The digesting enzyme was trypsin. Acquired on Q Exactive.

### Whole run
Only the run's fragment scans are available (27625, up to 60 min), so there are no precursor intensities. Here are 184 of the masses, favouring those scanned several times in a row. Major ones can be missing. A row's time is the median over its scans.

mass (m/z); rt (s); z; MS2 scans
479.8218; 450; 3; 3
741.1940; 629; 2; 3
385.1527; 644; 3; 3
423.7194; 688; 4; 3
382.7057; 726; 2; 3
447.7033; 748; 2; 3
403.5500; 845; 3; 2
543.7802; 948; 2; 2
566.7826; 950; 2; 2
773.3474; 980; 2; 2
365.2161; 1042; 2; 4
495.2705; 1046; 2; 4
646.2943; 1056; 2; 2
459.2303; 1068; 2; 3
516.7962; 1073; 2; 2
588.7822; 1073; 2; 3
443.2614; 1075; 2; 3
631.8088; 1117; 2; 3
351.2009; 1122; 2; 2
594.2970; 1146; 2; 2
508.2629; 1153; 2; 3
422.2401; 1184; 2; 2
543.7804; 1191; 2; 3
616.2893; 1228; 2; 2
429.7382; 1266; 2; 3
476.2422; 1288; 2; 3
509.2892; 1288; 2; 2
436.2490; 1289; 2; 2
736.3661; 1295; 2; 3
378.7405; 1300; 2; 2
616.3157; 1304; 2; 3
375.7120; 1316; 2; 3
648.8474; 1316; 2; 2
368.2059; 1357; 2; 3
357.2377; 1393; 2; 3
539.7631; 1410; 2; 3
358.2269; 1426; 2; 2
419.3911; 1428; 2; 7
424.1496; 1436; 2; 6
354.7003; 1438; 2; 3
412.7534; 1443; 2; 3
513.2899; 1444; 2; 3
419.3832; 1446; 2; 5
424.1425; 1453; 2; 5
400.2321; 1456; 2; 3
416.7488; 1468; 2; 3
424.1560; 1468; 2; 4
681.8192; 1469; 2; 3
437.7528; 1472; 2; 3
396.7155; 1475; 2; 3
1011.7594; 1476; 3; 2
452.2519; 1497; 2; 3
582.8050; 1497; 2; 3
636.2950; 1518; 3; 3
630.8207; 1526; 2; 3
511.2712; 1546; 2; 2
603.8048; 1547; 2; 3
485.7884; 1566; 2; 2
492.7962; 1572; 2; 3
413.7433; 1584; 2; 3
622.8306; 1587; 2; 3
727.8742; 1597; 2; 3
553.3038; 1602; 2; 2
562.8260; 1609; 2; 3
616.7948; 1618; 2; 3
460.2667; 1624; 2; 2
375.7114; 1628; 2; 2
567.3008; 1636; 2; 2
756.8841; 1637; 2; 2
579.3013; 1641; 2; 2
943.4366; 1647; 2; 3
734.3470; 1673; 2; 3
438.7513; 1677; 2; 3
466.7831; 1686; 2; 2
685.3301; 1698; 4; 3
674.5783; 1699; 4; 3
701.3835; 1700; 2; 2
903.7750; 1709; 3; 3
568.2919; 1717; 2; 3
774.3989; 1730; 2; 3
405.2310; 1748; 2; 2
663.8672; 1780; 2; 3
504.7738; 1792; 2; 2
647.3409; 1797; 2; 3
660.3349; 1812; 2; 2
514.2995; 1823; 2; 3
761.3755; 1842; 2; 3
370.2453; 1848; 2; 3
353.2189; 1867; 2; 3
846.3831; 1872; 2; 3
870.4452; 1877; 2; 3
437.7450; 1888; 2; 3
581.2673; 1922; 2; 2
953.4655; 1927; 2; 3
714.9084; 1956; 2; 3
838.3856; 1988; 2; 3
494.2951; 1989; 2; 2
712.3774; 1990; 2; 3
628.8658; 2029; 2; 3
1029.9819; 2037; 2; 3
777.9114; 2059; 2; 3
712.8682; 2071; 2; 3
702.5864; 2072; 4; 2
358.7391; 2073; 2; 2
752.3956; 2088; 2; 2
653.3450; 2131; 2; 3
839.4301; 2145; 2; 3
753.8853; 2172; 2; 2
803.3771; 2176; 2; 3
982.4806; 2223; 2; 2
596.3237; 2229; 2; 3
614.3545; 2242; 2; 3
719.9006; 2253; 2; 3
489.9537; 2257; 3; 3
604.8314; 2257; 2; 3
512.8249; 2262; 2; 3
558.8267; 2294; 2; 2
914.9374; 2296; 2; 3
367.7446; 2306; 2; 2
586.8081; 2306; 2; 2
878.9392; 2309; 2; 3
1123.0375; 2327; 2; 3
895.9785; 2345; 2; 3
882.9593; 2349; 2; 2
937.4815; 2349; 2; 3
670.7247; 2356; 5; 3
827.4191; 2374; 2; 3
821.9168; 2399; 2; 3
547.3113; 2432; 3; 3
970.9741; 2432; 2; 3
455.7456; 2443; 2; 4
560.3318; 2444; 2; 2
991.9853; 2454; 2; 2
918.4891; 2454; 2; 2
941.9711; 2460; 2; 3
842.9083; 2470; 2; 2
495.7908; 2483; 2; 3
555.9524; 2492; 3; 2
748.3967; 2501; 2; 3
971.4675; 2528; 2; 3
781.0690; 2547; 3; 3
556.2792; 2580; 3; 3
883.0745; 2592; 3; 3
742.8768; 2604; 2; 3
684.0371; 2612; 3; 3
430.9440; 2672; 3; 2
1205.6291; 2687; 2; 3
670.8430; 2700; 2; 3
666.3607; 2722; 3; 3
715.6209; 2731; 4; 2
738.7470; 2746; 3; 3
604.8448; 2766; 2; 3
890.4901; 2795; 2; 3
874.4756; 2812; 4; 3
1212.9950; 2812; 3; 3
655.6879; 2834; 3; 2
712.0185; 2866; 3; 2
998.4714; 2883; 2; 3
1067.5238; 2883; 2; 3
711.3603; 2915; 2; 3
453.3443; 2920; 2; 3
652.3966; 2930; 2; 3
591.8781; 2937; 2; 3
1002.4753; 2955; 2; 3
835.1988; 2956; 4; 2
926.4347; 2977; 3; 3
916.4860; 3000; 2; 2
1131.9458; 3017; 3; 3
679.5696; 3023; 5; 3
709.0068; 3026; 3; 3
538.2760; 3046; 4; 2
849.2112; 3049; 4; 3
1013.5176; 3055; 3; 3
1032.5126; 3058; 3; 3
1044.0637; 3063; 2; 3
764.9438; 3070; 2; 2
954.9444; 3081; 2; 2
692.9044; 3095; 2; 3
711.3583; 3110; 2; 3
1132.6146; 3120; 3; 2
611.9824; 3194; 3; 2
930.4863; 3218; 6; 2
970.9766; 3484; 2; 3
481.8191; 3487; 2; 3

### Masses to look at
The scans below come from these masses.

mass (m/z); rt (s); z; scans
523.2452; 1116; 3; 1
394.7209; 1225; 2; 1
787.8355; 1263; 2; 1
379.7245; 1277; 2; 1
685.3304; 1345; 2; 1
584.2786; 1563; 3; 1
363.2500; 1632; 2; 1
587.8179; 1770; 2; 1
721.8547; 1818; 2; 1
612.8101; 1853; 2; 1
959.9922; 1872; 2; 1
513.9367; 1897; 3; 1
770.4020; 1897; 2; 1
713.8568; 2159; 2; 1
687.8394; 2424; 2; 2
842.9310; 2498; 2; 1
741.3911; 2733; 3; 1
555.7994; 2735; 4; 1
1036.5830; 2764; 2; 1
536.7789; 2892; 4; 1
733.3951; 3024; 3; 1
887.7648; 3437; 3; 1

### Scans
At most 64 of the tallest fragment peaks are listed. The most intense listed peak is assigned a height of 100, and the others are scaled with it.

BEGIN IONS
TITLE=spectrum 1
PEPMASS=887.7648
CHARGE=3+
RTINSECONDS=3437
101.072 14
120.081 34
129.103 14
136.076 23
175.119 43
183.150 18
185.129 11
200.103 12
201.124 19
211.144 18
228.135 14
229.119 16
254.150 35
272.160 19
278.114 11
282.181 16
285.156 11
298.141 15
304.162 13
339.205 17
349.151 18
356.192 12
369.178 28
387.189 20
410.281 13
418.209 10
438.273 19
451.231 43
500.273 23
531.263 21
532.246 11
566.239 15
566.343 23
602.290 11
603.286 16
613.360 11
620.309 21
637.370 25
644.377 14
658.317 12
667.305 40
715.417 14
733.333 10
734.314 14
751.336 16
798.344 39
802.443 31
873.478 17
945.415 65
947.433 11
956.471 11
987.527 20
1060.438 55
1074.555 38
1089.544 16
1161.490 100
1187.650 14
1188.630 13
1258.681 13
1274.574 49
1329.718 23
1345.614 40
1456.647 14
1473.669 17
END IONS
Likeliest peptide: ASIYNAMPLAGVQALTDFMTDFER, secure
Fragment ions:
* 101.072 = Q immonium
* 120.081 = F immonium
* 136.076 = Y immonium
* 175.119 = y1
* 183.150 = int(PL-CO)
* 185.129 = int(LA)
* 200.103 = int(QA)
* 201.124 = int(SI)
* 211.144 = int(PL)
* 228.135 = int(VQ)
* 254.150 = b3-H2O
* 272.160 = b3
* 278.114 = int(YN)
* 282.181 = int(PLA)
* 285.156 = int(GVQ)
* 304.162 = y2
* 339.205 = int(PLAG)
* 349.151 = int(YNA)
* 356.192 = int(AGVQ)
* 438.273 = int(PLAGV)
* 451.231 = y3
* 531.263 = b5-H2O
* 532.246 = b5-NH3
* 602.290 = b6-H2O
* 603.286 = b6-NH3
* 620.309 = b6
* 667.305 = y5
* 733.333 = b7-H2O
* 734.314 = b7-NH3
* 751.336 = b7
* 798.344 = y6
* 945.415 = y7
* 1060.438 = y8
* 1089.544 = b11
* 1161.490 = y9
* 1274.574 = y10
* 1345.614 = y11
* 1456.647 = y12-NH3
* 1473.669 = y12

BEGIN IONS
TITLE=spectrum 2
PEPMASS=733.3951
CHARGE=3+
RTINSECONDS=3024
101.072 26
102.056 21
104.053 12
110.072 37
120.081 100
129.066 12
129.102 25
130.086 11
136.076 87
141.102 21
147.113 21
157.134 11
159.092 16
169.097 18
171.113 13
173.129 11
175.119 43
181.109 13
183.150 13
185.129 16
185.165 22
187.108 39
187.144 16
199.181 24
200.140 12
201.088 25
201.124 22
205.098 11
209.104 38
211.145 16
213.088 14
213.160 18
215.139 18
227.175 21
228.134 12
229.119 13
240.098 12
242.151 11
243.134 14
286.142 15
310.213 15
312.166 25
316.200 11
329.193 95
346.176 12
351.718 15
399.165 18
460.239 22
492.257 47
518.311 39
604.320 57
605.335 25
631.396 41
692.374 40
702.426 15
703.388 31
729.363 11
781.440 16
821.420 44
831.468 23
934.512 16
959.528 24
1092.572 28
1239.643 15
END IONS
Likeliest peptide: HAPLVIAEQFGTLESLYPGR, secure
Fragment ions:
* 101.072 = Q immonium
* 102.056 = E immonium
* 110.072 = H immonium
* 120.081 = F immonium
* 136.076 = Y immonium
* 141.102 = int(AP-CO)
* 157.134 = int(IA-CO)
* 169.097 = int(AP)
* 173.129 = int(SL-CO)
* 175.119 = y1
* 181.109 = a2
* 183.150 = int(PL-CO)
* 185.129 = int(IA)
* 185.165 = int(LV-CO)
* 187.144 = int(TL-CO)
* 201.088 = int(AE)
* 201.124 = int(SL)
* 205.098 = int(FG)
* 209.104 = b2
* 211.145 = int(PL)
* 213.160 = int(LV)
* 215.139 = int(TL)
* 243.134 = int(LE)
* 310.213 = int(PLV)
* 312.166 = y3-NH3
* 316.200 = b6++
* 329.193 = y3
* 351.718 = b7++
* 492.257 = y4
* 518.311 = b5
* 605.335 = y5
* 631.396 = b6
* 692.374 = y6
* 702.426 = b7
* 821.420 = y7
* 831.468 = b8
* 934.512 = y8
* 959.528 = b9
* 1092.572 = y10
* 1239.643 = y11

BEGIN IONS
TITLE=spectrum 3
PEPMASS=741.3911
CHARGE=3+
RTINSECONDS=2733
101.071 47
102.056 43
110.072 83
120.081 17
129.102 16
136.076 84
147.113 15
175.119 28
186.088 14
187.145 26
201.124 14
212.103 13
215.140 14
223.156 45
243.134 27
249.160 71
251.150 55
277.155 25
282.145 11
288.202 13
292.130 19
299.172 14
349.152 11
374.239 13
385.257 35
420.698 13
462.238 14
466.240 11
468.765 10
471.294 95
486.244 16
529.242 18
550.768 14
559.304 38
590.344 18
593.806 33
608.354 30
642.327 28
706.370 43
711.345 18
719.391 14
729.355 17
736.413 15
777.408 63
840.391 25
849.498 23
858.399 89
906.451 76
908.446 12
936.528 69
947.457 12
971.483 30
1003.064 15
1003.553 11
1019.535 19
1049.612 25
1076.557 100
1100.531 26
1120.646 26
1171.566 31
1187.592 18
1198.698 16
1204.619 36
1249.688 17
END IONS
Likeliest peptide: HLYDLSELEALSLQHPNLK with an M+2 precursor, probable
Fragment ions:
* 101.071 = Q immonium
* 102.056 = E immonium
* 110.072 = H immonium
* 129.102 = y1-H2O
* 136.076 = Y immonium
* 147.113 = y1
* 201.124 = int(LS)
* 212.103 = int(PN)
* 215.140 = int(EL-CO)
* 223.156 = a2
* 243.134 = int(EL)
* 249.160 = int(LY-CO)
* 251.150 = b2
* 277.155 = int(LY)
* 374.239 = y3
* 420.698 = b7-H2O++
* 466.240 = int(SLQH)
* 468.765 = y8++
* 471.294 = y4
* 486.244 = b8++
* 529.242 = b4
* 550.768 = b9++
* 608.354 = y5
* 642.327 = b5
* 711.345 = b6-H2O
* 719.391 = y6-NH3
* 729.355 = b6
* 736.413 = y6
* 840.391 = b7-H2O
* 849.498 = y7
* 858.399 = b7
* 936.528 = y8
* 971.483 = b8
* 1049.612 = y9
* 1100.531 = b9
* 1120.646 = y10
* 1171.566 = b10
* 1249.688 = y11

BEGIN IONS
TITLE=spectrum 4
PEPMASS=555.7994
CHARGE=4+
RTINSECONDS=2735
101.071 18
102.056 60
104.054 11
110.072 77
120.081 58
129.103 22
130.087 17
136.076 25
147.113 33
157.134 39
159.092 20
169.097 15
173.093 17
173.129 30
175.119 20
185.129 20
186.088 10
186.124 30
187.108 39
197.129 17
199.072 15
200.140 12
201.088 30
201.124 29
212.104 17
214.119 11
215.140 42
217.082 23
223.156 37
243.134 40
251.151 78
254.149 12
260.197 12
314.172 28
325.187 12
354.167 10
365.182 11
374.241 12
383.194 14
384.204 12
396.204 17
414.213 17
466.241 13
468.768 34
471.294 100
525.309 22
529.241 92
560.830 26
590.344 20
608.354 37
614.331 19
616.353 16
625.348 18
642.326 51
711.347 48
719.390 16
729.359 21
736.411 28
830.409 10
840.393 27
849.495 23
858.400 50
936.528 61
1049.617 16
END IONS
Likeliest peptide: HLYDLSELEALSLQHPNLK, secure
Fragment ions:
* 101.071 = Q immonium
* 102.056 = E immonium
* 110.072 = H immonium
* 129.103 = y1-H2O
* 130.087 = y1-NH3
* 136.076 = Y immonium
* 147.113 = y1
* 157.134 = int(AL-CO)
* 173.093 = int(EA-CO)
* 173.129 = int(LS-CO)
* 185.129 = int(AL)
* 199.072 = int(SE-H2O)
* 201.088 = int(EA)
* 201.124 = int(LS)
* 212.104 = int(PN)
* 215.140 = int(EL-CO)
* 217.082 = int(SE)
* 223.156 = a2
* 243.134 = int(EL)
* 251.151 = b2
* 260.197 = y2
* 314.172 = int(LEA)
* 325.187 = int(PNL)
* 365.182 = b6++
* 374.241 = y3
* 396.204 = b3-H2O
* 414.213 = b3
* 466.241 = int(SLQH)
* 468.768 = y8++
* 471.294 = y4
* 525.309 = y9++
* 529.241 = b4
* 560.830 = y10++
* 608.354 = y5
* 614.331 = a5
* 625.348 = y11++
* 642.326 = b5
* 711.347 = b6-H2O
* 719.390 = y6-NH3
* 729.359 = b6
* 736.411 = y6
* 830.409 = a7
* 840.393 = b7-H2O
* 849.495 = y7
* 858.400 = b7
* 936.528 = y8
* 1049.617 = y9

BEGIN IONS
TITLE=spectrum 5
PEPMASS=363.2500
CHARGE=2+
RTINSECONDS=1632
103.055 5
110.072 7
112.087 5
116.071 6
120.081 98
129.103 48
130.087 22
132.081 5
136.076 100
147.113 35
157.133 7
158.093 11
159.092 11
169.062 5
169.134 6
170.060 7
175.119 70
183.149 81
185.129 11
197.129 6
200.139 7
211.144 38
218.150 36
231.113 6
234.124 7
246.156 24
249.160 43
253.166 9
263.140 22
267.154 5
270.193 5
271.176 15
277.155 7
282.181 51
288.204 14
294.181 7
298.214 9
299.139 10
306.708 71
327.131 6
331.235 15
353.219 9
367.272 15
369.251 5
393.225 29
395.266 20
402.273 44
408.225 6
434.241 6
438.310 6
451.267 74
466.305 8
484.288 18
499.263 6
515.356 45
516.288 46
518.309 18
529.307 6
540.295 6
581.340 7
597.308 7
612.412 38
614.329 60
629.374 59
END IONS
Likeliest peptide: LPLAIAK, secure
Fragment ions:
* 129.103 = y1-H2O
* 130.087 = y1-NH3
* 147.113 = y1
* 183.149 = a2
* 200.139 = y2-H2O
* 211.144 = b2
* 218.150 = y2
* 282.181 = int(PLA)
* 298.214 = int(LAI)
* 306.708 = y6++
* 331.235 = y3
* 367.272 = a4
* 369.251 = int(LAIA)
* 395.266 = b4
* 402.273 = y4
* 466.305 = int(PLAIA)
* 515.356 = y5
* 612.412 = y6

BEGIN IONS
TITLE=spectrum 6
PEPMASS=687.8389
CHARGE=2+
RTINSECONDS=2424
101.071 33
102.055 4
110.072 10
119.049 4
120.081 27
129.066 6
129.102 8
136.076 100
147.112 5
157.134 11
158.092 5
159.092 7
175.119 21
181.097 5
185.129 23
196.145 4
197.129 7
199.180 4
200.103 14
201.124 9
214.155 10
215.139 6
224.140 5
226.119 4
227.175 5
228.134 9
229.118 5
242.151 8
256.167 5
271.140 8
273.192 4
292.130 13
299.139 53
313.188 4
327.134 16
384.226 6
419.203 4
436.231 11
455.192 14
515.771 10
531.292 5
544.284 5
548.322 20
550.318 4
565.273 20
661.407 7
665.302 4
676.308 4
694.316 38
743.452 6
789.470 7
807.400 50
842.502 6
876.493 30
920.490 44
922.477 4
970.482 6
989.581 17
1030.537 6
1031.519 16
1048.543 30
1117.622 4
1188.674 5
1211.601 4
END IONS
Likeliest peptide: YYQLLEENFR, secure
Fragment ions:
* 101.071 = Q immonium
* 102.055 = E immonium
* 120.081 = F immonium
* 136.076 = Y immonium
* 158.092 = y1-NH3
* 175.119 = y1
* 199.180 = int(LL-CO)
* 214.155 = int(QL-CO)
* 227.175 = int(LL)
* 242.151 = int(QL)
* 292.130 = int(YQ)
* 299.139 = a2
* 327.134 = b2
* 419.203 = y3-NH3
* 436.231 = y3
* 455.192 = b3
* 515.771 = y8-H2O++
* 565.273 = y4
* 676.308 = y5-H2O
* 694.316 = y5
* 807.400 = y6
* 920.490 = y7
* 1030.537 = y8-H2O
* 1031.519 = y8-NH3
* 1048.543 = y8
* 1211.601 = y9
Apparently also in the isolation window: LAAQLSQLPLYR/2 at m/z 686.90, with b2 185.129, b3 256.167, b4 384.226, y4 548.322, y5 661.407, y7 876.493, y8 989.581, y10 1188.674

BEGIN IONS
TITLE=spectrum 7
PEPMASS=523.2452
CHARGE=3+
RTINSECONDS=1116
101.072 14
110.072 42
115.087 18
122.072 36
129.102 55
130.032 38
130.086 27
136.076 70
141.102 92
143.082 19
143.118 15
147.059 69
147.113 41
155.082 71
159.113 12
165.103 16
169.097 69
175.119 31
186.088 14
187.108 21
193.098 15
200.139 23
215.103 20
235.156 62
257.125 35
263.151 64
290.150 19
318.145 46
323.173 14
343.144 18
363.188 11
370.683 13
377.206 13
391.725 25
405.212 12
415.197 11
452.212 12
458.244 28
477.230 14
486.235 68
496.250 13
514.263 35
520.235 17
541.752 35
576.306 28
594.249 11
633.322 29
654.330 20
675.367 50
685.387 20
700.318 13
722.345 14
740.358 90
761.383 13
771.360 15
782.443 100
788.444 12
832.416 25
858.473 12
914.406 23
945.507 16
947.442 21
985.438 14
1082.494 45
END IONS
Likeliest peptide: PAPGYPAC(+71.04)PEHTEK, secure
Fragment ions:
* 110.072 = H immonium
* 129.102 = y1-H2O
* 130.086 = y1-NH3
* 136.076 = Y immonium
* 141.102 = a2
* 147.113 = y1
* 169.097 = b2
* 318.145 = int(PGY)
* 323.173 = b4
* 343.144 = int(PAC(+71.04))
* 370.683 = y6++
* 377.206 = y3
* 415.197 = int(PGYP)
* 458.244 = a5
* 486.235 = b5
* 496.250 = y4-H2O
* 514.263 = y4
* 541.752 = y9++
* 594.249 = int(PEHTE)
* 654.330 = b7
* 700.318 = y12++
* 722.345 = y6-H2O
* 740.358 = y6
* 914.406 = y7
* 985.438 = y8
* 1082.494 = y9

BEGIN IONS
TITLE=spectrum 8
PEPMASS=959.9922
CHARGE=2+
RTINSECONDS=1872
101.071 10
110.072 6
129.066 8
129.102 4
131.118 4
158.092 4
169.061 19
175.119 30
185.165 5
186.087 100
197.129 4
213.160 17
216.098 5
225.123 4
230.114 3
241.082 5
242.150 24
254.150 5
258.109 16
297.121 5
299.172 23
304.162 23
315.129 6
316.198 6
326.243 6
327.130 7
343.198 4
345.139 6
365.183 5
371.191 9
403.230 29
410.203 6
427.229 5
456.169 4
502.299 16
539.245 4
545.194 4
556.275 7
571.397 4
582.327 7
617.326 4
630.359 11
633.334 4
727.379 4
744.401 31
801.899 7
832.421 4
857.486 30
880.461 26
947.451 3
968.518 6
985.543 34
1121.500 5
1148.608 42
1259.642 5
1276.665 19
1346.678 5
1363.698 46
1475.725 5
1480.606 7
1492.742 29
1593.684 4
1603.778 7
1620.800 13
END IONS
Likeliest peptide: GQIQESQYQLNQVVER, probable
Fragment ions:
* 101.071 = Q immonium
* 158.092 = a2
* 169.061 = b2-NH3
* 175.119 = y1
* 186.087 = b2
* 216.098 = int(SQ)
* 230.114 = int(QE-CO)
* 242.150 = int(QI)
* 258.109 = int(QE)
* 299.172 = b3
* 304.162 = y2
* 327.130 = int(QES-H2O)
* 345.139 = int(QES)
* 371.191 = int(IQE)
* 403.230 = y3
* 410.203 = b4-NH3
* 427.229 = b4
* 502.299 = y4
* 539.245 = b5-NH3
* 556.275 = b5
* 630.359 = y5
* 727.379 = y6-NH3
* 744.401 = y6
* 801.899 = y13-H2O++
* 857.486 = y7
* 968.518 = y8-NH3
* 985.543 = y8
* 1148.608 = y9
* 1259.642 = y10-NH3
* 1276.665 = y10
* 1346.678 = y11-NH3
* 1363.698 = y11
* 1475.725 = y12-NH3
* 1492.742 = y12
* 1603.778 = y13-NH3
* 1620.800 = y13

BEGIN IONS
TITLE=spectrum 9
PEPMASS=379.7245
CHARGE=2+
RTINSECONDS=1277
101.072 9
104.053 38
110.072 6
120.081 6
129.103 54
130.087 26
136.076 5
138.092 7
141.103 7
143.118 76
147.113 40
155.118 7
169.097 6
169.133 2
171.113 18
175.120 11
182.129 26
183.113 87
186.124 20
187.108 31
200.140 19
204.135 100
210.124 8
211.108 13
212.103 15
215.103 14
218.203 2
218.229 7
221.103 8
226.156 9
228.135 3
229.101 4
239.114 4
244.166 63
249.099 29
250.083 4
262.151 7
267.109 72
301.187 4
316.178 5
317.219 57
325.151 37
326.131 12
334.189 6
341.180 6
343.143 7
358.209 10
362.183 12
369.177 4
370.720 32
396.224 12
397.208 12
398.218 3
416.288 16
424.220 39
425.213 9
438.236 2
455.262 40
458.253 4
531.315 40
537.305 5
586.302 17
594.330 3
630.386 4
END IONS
Likeliest peptide: QVDVLGK, secure
Fragment ions:
* 101.072 = a1
* 129.103 = y1-H2O
* 130.087 = y1-NH3
* 147.113 = y1
* 186.124 = y2-H2O
* 187.108 = y2-NH3
* 200.140 = a2
* 204.135 = y2
* 210.124 = b2-H2O
* 211.108 = b2-NH3
* 228.135 = b2
* 317.219 = y3
* 325.151 = b3-H2O
* 370.720 = precursor-H2O++
* 416.288 = y4
* 424.220 = b4-H2O
* 531.315 = y5
* 537.305 = b5-H2O
* 594.330 = b6-H2O
* 630.386 = y6

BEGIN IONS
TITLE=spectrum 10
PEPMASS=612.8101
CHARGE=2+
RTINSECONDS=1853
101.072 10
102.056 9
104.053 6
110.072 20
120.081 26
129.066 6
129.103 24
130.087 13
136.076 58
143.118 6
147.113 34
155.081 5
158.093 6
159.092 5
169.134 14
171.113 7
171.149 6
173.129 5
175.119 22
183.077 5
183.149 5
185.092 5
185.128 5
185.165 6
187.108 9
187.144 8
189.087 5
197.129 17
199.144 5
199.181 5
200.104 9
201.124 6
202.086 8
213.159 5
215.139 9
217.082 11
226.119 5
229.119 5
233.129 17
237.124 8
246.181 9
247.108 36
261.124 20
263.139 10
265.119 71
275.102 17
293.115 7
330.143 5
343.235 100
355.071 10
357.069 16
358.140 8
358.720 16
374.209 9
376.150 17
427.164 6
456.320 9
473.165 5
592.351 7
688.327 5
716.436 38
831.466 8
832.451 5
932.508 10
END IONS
Likeliest peptide: EYTDPYIPVK, secure
Fragment ions:
* 102.056 = a1
* 129.103 = y1-H2O
* 130.087 = y1-NH3
* 136.076 = Y immonium
* 147.113 = y1
* 169.134 = int(PV-CO)
* 189.087 = int(TD-CO)
* 197.129 = int(PV)
* 217.082 = int(TD)
* 233.129 = int(PY-CO)
* 246.181 = y2
* 261.124 = int(PY)
* 265.119 = a2
* 275.102 = b2-H2O
* 293.115 = b2
* 343.235 = y3
* 358.720 = y6++
* 374.209 = int(PYI)
* 376.150 = b3-H2O
* 456.320 = y4
* 716.436 = y6
* 831.466 = y7
* 932.508 = y8

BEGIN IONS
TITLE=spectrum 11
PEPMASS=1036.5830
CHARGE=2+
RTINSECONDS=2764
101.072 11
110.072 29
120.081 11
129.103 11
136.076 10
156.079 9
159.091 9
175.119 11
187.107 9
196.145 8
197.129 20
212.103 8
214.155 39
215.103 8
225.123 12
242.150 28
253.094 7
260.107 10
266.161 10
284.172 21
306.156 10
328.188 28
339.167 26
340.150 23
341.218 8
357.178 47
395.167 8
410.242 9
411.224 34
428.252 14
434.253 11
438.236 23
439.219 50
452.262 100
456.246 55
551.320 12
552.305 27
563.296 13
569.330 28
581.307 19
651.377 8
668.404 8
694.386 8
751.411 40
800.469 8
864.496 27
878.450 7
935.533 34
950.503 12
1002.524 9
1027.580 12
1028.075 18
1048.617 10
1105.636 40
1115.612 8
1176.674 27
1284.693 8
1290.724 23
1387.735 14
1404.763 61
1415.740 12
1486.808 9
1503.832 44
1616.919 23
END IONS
Likeliest peptide: QIDVLVNNAGLALGLEPAHK, secure
Fragment ions:
* 101.072 = a1
* 110.072 = H immonium
* 129.103 = y1-H2O
* 187.107 = int(DV-CO)
* 214.155 = a2
* 215.103 = int(DV)
* 225.123 = b2-NH3
* 242.150 = b2
* 266.161 = y2-H2O
* 284.172 = y2
* 306.156 = int(PAH)
* 328.188 = int(IDV)
* 339.167 = b3-H2O
* 340.150 = b3-NH3
* 357.178 = b3
* 411.224 = int(LEPA)
* 428.252 = a4
* 434.253 = y4-H2O
* 438.236 = b4-H2O
* 439.219 = b4-NH3
* 452.262 = y4
* 456.246 = b4
* 551.320 = b5-H2O
* 552.305 = b5-NH3
* 563.296 = y5-H2O
* 569.330 = b5
* 581.307 = y5
* 651.377 = b6-NH3
* 668.404 = b6
* 694.386 = y6
* 751.411 = y7
* 864.496 = y8
* 935.533 = y9
* 950.503 = b9-NH3
* 1027.580 = precursor-H2O++
* 1028.075 = precursor-NH3++
* 1048.617 = y10
* 1105.636 = y11
* 1176.674 = y12
* 1290.724 = y13
* 1387.735 = y14-NH3
* 1404.763 = y14
* 1486.808 = y15-NH3
* 1503.832 = y15
* 1616.919 = y16

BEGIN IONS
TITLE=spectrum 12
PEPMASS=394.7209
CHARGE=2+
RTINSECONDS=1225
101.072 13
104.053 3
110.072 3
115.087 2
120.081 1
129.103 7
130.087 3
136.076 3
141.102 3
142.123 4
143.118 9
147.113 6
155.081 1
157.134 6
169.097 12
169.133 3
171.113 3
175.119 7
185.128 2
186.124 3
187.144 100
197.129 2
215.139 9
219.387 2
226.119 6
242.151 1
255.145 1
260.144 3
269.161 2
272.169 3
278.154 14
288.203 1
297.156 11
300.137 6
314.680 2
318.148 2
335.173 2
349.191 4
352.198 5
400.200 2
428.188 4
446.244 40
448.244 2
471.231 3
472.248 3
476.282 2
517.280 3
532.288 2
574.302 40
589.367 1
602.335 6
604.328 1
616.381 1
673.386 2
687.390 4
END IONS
Likeliest peptide: TLGAPAMK, secure
Fragment ions:
* 104.053 = M immonium
* 129.103 = y1-H2O
* 130.087 = y1-NH3
* 141.102 = int(AP-CO)
* 143.118 = int(LG-CO)
* 147.113 = y1
* 169.097 = int(AP)
* 171.113 = int(LG)
* 187.144 = a2
* 197.129 = b2-H2O
* 215.139 = b2
* 226.119 = int(GAP)
* 242.151 = int(LGA)
* 260.144 = y2-H2O
* 278.154 = y2
* 297.156 = int(GAPA)
* 300.137 = int(PAM)
* 349.191 = y3
* 446.244 = y4
* 517.280 = y5
* 574.302 = y6
* 687.390 = y7

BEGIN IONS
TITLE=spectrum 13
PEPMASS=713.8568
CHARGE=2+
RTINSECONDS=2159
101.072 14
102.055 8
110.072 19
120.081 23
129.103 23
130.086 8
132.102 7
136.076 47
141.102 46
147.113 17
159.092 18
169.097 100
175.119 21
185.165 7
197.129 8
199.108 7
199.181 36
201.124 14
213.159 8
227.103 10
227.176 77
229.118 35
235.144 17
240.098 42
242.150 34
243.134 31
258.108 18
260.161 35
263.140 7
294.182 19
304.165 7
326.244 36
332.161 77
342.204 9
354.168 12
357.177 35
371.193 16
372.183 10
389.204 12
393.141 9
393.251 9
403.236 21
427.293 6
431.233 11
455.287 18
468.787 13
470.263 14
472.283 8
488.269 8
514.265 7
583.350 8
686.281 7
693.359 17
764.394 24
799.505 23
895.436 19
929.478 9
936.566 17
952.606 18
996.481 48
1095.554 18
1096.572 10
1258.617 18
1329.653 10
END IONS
Likeliest peptide: PAYVTMAGNEVFK, secure
Fragment ions:
* 102.055 = E immonium
* 120.081 = F immonium
* 129.103 = y1-H2O
* 130.086 = y1-NH3
* 136.076 = Y immonium
* 141.102 = a2
* 147.113 = y1
* 169.097 = b2
* 294.182 = y2
* 304.165 = a3
* 332.161 = b3
* 393.251 = y3
* 403.236 = a4
* 431.233 = b4
* 514.265 = b5-H2O
* 693.359 = y6
* 764.394 = y7
* 895.436 = y8
* 996.481 = y9
* 1095.554 = y10
* 1258.617 = y11
* 1329.653 = y12

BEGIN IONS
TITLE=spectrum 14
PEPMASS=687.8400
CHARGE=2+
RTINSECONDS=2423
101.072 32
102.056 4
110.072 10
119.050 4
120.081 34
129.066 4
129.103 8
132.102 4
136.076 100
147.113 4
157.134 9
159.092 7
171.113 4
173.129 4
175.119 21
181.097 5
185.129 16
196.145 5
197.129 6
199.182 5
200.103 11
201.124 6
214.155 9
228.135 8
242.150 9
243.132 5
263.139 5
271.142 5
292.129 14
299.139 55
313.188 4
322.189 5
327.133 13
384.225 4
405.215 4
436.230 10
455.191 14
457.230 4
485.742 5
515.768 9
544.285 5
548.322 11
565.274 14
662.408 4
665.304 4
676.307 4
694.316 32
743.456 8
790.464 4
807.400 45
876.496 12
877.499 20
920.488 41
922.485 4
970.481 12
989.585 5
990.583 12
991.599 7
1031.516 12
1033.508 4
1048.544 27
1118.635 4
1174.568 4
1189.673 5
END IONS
Same precursor as scan 6 and at about the same time. The peaks in common include that scan's b3, y1, y3, y4, y5, y6, y7 and y8.
Likeliest peptide: YYQLLEENFR, secure
Fragment ions:
* 101.072 = Q immonium
* 102.056 = E immonium
* 120.081 = F immonium
* 136.076 = Y immonium
* 175.119 = y1
* 214.155 = int(QL-CO)
* 242.150 = int(QL)
* 243.132 = int(LE)
* 292.129 = int(YQ)
* 299.139 = a2
* 322.189 = y2
* 327.133 = b2
* 405.215 = int(YQL)
* 436.230 = y3
* 455.191 = b3
* 515.768 = y8-H2O++
* 565.274 = y4
* 676.307 = y5-H2O
* 694.316 = y5
* 807.400 = y6
* 920.488 = y7
* 1031.516 = y8-NH3
* 1048.544 = y8
Apparently also in the isolation window: LAAQLSQLPLYR/2 at m/z 686.90, with b2 185.129, b4 384.225, y4 548.322, y7 876.496, y8 989.585

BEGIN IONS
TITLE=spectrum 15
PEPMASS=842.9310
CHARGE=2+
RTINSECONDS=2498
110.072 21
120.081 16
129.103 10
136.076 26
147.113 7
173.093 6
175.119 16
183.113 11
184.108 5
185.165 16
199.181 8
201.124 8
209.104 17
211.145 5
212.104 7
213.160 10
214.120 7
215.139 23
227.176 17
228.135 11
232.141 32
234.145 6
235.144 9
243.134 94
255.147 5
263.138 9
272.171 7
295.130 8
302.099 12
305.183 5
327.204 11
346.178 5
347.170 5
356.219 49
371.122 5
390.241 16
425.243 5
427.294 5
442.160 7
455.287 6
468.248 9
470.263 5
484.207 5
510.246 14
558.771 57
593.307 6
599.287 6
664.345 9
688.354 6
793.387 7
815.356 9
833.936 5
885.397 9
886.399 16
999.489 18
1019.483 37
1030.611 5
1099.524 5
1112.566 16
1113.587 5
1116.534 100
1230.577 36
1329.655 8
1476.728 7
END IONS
Likeliest peptide: LELVNPPEEAFVDGR, secure
Fragment ions:
* 120.081 = F immonium
* 175.119 = y1
* 184.108 = int(NP-CO)
* 185.165 = int(LV-CO)
* 212.104 = int(NP)
* 213.160 = int(LV)
* 214.120 = int(VN)
* 215.139 = a2
* 232.141 = y2
* 243.134 = b2
* 327.204 = int(LVN)
* 347.170 = y3
* 356.219 = b3
* 427.294 = a4
* 455.287 = b4
* 510.246 = y9++
* 558.771 = y10++
* 593.307 = y5
* 664.345 = y6
* 793.387 = y7
* 1019.483 = y9
* 1116.534 = y10
* 1230.577 = y11
* 1329.655 = y12

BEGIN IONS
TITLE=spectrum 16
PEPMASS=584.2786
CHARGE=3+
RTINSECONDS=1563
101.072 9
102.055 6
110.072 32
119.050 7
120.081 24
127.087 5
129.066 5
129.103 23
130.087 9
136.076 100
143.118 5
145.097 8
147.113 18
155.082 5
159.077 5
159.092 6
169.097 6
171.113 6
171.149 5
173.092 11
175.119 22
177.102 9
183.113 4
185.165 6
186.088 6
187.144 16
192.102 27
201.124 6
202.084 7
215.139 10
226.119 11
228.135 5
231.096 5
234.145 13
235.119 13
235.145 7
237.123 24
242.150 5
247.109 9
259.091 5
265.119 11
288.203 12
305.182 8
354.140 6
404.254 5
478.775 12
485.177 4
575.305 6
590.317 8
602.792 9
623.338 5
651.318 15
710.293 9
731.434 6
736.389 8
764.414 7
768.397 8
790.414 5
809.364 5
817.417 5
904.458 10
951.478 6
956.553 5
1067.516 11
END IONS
Likeliest peptide: YTANPHYWQGEVASK, secure
Fragment ions:
* 101.072 = Q immonium
* 102.055 = E immonium
* 110.072 = H immonium
* 129.103 = y1-H2O
* 130.087 = y1-NH3
* 136.076 = Y immonium
* 143.118 = int(VA-CO)
* 145.097 = int(TA-CO)
* 147.113 = y1
* 155.082 = int(TA-H2O)
* 159.077 = int(AS)
* 159.092 = W immonium
* 171.113 = int(VA)
* 173.092 = int(TA)
* 186.088 = int(AN)
* 234.145 = y2
* 235.119 = int(PH)
* 237.123 = a2
* 247.109 = b2-H2O
* 265.119 = b2
* 305.182 = y3
* 404.254 = y4
* 590.317 = y6
* 602.792 = y10++
* 651.318 = y11++
* 904.458 = y8
* 1067.516 = y9

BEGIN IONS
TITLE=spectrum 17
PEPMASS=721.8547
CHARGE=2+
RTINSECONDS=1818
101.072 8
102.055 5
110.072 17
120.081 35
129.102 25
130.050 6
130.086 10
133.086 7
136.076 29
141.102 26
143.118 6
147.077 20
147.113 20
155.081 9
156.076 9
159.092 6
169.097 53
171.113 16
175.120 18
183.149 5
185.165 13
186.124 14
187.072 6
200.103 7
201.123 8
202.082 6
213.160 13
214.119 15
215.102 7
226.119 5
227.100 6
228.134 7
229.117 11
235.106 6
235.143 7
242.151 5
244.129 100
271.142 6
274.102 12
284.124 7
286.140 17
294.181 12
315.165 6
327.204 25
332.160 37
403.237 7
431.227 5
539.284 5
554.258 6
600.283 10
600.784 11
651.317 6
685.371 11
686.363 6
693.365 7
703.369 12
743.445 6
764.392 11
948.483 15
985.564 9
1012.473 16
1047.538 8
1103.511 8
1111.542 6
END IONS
Relative to scan 13, this peptide measures about 16.00 Da heavier. Recurring here: that scan's b2, b3, b4, y1, y2 and y7. Moved by the same mass: that scan's y9 to 1012.473, y10 to 1111.542.
Likeliest peptide: PAYVTM(+15.99)AGNEVFK, secure
Fragment ions:
* 102.055 = E immonium
* 120.081 = F immonium
* 129.102 = y1-H2O
* 130.086 = y1-NH3
* 136.076 = Y immonium
* 141.102 = a2
* 147.113 = y1
* 169.097 = b2
* 294.181 = y2
* 332.160 = b3
* 431.227 = b4
* 764.392 = y7
* 948.483 = y9-CH4SO
* 1012.473 = y9
* 1047.538 = y10-CH4SO
* 1111.542 = y10

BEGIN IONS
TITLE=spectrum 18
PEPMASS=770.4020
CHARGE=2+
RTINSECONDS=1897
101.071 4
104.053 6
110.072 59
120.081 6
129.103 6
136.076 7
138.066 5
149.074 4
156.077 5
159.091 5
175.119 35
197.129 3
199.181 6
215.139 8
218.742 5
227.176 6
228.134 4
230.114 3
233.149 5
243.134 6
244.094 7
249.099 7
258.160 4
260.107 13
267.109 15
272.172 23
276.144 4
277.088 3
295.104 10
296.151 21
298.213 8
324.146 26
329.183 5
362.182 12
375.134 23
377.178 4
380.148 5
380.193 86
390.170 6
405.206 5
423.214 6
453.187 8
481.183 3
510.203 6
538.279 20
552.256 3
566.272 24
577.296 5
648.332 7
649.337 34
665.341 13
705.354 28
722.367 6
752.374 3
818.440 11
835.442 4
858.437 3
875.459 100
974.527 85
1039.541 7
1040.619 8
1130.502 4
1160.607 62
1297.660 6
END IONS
Likeliest peptide: IEHWVGLGATVSDR, secure
Fragment ions:
* 110.072 = H immonium
* 159.091 = W immonium
* 175.119 = y1
* 215.139 = a2
* 228.134 = int(GLG)
* 230.114 = int(GAT)
* 243.134 = b2
* 249.099 = int(EH-H2O)
* 267.109 = int(EH)
* 296.151 = int(HW-CO)
* 324.146 = int(HW)
* 329.183 = int(GATV)
* 362.182 = b3-H2O
* 377.178 = y3
* 380.193 = b3
* 423.214 = int(HWV)
* 453.187 = int(EHW)
* 538.279 = a4
* 552.256 = int(EHWV)
* 566.272 = b4
* 577.296 = y5
* 648.332 = y6
* 649.337 = y12++
* 665.341 = b5
* 705.354 = y7
* 722.367 = b6
* 818.440 = y8
* 835.442 = b7
* 858.437 = y9-NH3
* 875.459 = y9
* 974.527 = y10
* 1160.607 = y11
* 1297.660 = y12

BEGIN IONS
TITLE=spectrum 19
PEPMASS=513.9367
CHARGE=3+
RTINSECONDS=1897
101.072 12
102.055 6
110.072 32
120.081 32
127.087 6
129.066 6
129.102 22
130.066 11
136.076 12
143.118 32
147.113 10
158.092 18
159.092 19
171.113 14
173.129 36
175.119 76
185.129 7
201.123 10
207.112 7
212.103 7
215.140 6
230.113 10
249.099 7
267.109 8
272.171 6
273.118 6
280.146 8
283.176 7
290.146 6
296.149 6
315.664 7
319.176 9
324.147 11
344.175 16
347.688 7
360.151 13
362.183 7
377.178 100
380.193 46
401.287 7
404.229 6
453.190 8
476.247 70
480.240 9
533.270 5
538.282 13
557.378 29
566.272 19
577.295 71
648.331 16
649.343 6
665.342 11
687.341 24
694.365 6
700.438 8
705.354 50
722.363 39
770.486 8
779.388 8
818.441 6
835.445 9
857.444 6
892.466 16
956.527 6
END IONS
Same neutral mass as scan 18, at another charge and at about the same time. Recurring here: scan 18's b7, y1, y3, y5, y6, y7, y8 and y12++.
Likeliest peptide: IEHWVGLGATVSDR, secure
Fragment ions:
* 101.072 = int(GA-CO)
* 102.055 = E immonium
* 110.072 = H immonium
* 129.066 = int(GA)
* 143.118 = int(GL-CO)
* 158.092 = y1-NH3
* 159.092 = W immonium
* 171.113 = int(GL)
* 173.129 = int(TV-CO)
* 175.119 = y1
* 201.123 = int(TV)
* 215.140 = a2
* 230.113 = y4-NH3++
* 249.099 = int(EH-H2O)
* 267.109 = int(EH)
* 273.118 = y2-NH3
* 280.146 = y5-H2O++
* 290.146 = y2
* 296.149 = int(HW-CO)
* 315.664 = y6-H2O++
* 324.147 = int(HW)
* 344.175 = y7-H2O++
* 360.151 = y3-NH3
* 362.183 = b3-H2O
* 377.178 = y3
* 380.193 = b3
* 453.190 = int(EHW)
* 476.247 = y4
* 480.240 = int(HWVG)
* 538.282 = a4
* 566.272 = b4
* 577.295 = y5
* 648.331 = y6
* 649.343 = y12++
* 665.342 = b5
* 687.341 = y7-H2O
* 694.365 = a6
* 705.354 = y7
* 722.363 = b6
* 818.441 = y8
* 835.445 = b7
* 857.444 = y9-H2O
* 892.466 = b8

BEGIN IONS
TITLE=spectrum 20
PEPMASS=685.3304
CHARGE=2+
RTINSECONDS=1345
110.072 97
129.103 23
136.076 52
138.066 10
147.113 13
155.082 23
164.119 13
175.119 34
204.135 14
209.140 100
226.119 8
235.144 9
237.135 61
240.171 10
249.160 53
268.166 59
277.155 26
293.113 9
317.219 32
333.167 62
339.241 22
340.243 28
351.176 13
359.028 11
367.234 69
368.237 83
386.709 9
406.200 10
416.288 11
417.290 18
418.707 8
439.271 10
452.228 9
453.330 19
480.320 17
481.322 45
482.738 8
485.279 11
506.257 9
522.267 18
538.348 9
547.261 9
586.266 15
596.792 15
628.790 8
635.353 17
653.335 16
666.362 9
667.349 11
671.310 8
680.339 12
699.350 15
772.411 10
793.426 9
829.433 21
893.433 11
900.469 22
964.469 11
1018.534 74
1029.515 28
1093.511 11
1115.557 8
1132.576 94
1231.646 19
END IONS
Likeliest peptide: LYEAGHITYM(+15.99)R, secure
Fragment ions:
* 110.072 = H immonium
* 136.076 = Y immonium
* 175.119 = y1
* 249.160 = a2
* 277.155 = b2
* 386.709 = y6-CH4SO++
* 406.200 = b3
* 418.707 = y6++
* 482.738 = y8++
* 522.267 = y4-CH4SO
* 547.261 = y9++
* 586.266 = y4
* 596.792 = y10-CH4SO++
* 628.790 = y10++
* 635.353 = y5-CH4SO
* 653.335 = precursor-CH4SO++
* 671.310 = b6
* 699.350 = y5
* 772.411 = y6-CH4SO
* 829.433 = y7-CH4SO
* 893.433 = y7
* 900.469 = y8-CH4SO
* 964.469 = y8
* 1029.515 = y9-CH4SO
* 1093.511 = y9

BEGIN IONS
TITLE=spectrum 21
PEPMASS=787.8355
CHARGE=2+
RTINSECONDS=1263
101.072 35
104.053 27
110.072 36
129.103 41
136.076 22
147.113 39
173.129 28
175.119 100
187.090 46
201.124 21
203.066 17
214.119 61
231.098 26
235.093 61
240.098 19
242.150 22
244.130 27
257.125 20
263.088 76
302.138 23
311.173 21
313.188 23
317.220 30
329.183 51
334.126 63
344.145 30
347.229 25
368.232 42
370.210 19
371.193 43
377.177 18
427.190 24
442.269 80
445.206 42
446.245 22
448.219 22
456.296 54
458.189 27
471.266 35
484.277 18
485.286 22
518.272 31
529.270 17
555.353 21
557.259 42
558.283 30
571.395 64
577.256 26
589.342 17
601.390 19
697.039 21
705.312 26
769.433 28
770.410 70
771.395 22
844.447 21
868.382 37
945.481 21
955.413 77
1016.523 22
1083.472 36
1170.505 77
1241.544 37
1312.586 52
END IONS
Likeliest peptide: MMAASQSYQEASDR, secure
Fragment ions:
* 101.072 = Q immonium
* 104.053 = M immonium
* 136.076 = Y immonium
* 175.119 = y1
* 235.093 = a2
* 263.088 = b2
* 334.126 = b3
* 377.177 = y3
* 448.219 = y4
* 577.256 = y5
* 705.312 = y6
* 868.382 = y7
* 955.413 = y8
* 1083.472 = y9
* 1170.505 = y10
* 1241.544 = y11
* 1312.586 = y12

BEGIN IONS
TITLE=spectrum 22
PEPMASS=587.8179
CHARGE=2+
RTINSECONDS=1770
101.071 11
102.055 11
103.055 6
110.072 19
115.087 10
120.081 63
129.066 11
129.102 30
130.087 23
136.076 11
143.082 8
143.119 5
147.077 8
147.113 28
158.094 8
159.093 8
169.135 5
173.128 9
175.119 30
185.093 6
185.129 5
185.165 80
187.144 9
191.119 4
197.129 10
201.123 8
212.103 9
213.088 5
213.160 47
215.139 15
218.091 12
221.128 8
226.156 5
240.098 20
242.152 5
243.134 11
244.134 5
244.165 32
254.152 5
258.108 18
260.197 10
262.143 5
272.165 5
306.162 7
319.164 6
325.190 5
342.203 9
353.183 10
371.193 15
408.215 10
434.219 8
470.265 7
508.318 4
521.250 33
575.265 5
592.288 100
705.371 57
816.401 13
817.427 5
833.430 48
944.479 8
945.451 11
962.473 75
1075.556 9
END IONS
Likeliest peptide: VLEQIASQMR, secure
Fragment ions:
* 101.071 = Q immonium
* 102.055 = E immonium
* 158.094 = y1-NH3
* 175.119 = y1
* 185.129 = int(IA)
* 185.165 = a2
* 213.160 = b2
* 215.139 = int(LE-CO)
* 240.098 = int(EQ-H2O)
* 242.152 = int(QI)
* 243.134 = int(LE)
* 258.108 = int(EQ)
* 306.162 = y2
* 342.203 = b3
* 353.183 = int(LEQ-H2O)
* 371.193 = int(LEQ)
* 408.215 = y7-H2O++
* 434.219 = y3
* 470.265 = b4
* 521.250 = y4
* 575.265 = y5-NH3
* 592.288 = y5
* 705.371 = y6
* 816.401 = y7-NH3
* 833.430 = y7
* 945.451 = y8-NH3
* 962.473 = y8
* 1075.556 = y9

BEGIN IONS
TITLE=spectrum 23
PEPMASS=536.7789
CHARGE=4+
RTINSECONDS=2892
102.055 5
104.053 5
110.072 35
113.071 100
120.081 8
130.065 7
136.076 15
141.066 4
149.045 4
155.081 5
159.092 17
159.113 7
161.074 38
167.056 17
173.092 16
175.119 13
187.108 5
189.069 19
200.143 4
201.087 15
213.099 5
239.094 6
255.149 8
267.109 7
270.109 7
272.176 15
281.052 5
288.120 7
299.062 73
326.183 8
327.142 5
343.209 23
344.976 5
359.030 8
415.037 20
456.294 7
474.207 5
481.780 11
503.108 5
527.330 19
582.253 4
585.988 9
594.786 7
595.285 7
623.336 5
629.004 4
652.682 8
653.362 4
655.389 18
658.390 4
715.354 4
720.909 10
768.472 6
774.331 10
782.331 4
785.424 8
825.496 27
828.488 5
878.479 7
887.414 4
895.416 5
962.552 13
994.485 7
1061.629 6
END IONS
Likeliest peptide: GMAESVEHEIVHGLQALPAR, secure
Fragment ions:
* 102.055 = E immonium
* 104.053 = M immonium
* 110.072 = H immonium
* 161.074 = a2
* 175.119 = y1
* 189.069 = b2
* 270.109 = int(AES-H2O)
* 288.120 = int(AES)
* 326.183 = y3-NH3
* 343.209 = y3
* 456.294 = y4
* 481.780 = y9++
* 527.330 = y5
* 585.988 = y16+++
* 629.004 = y17+++
* 652.682 = y18+++
* 655.389 = y6
* 720.909 = y13++
* 768.472 = y7
* 785.424 = y14++
* 825.496 = y8
* 878.479 = y16++
* 962.552 = y9
* 1061.629 = y10

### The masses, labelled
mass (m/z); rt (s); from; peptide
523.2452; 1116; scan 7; PAPGYPAC(+71.04)PEHTEK
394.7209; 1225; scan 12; TLGAPAMK
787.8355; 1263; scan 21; MMAASQSYQEASDR
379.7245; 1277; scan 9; QVDVLGK
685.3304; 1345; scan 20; LYEAGHITYM(+15.99)R
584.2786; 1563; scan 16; YTANPHYWQGEVASK
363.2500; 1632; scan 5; LPLAIAK
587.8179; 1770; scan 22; VLEQIASQMR
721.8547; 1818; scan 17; PAYVTM(+15.99)AGNEVFK
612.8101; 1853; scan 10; EYTDPYIPVK
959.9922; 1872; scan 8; GQIQESQYQLNQVVER
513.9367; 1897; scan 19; IEHWVGLGATVSDR
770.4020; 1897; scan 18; IEHWVGLGATVSDR
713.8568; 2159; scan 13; PAYVTMAGNEVFK
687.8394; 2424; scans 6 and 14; YYQLLEENFR
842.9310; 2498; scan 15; LELVNPPEEAFVDGR
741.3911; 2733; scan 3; HLYDLSELEALSLQHPNLK with an M+2 precursor
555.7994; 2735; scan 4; HLYDLSELEALSLQHPNLK
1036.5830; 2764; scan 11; QIDVLVNNAGLALGLEPAHK
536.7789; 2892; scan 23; GMAESVEHEIVHGLQALPAR
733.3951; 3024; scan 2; HAPLVIAEQFGTLESLYPGR
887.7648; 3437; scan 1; ASIYNAMPLAGVQALTDFMTDFER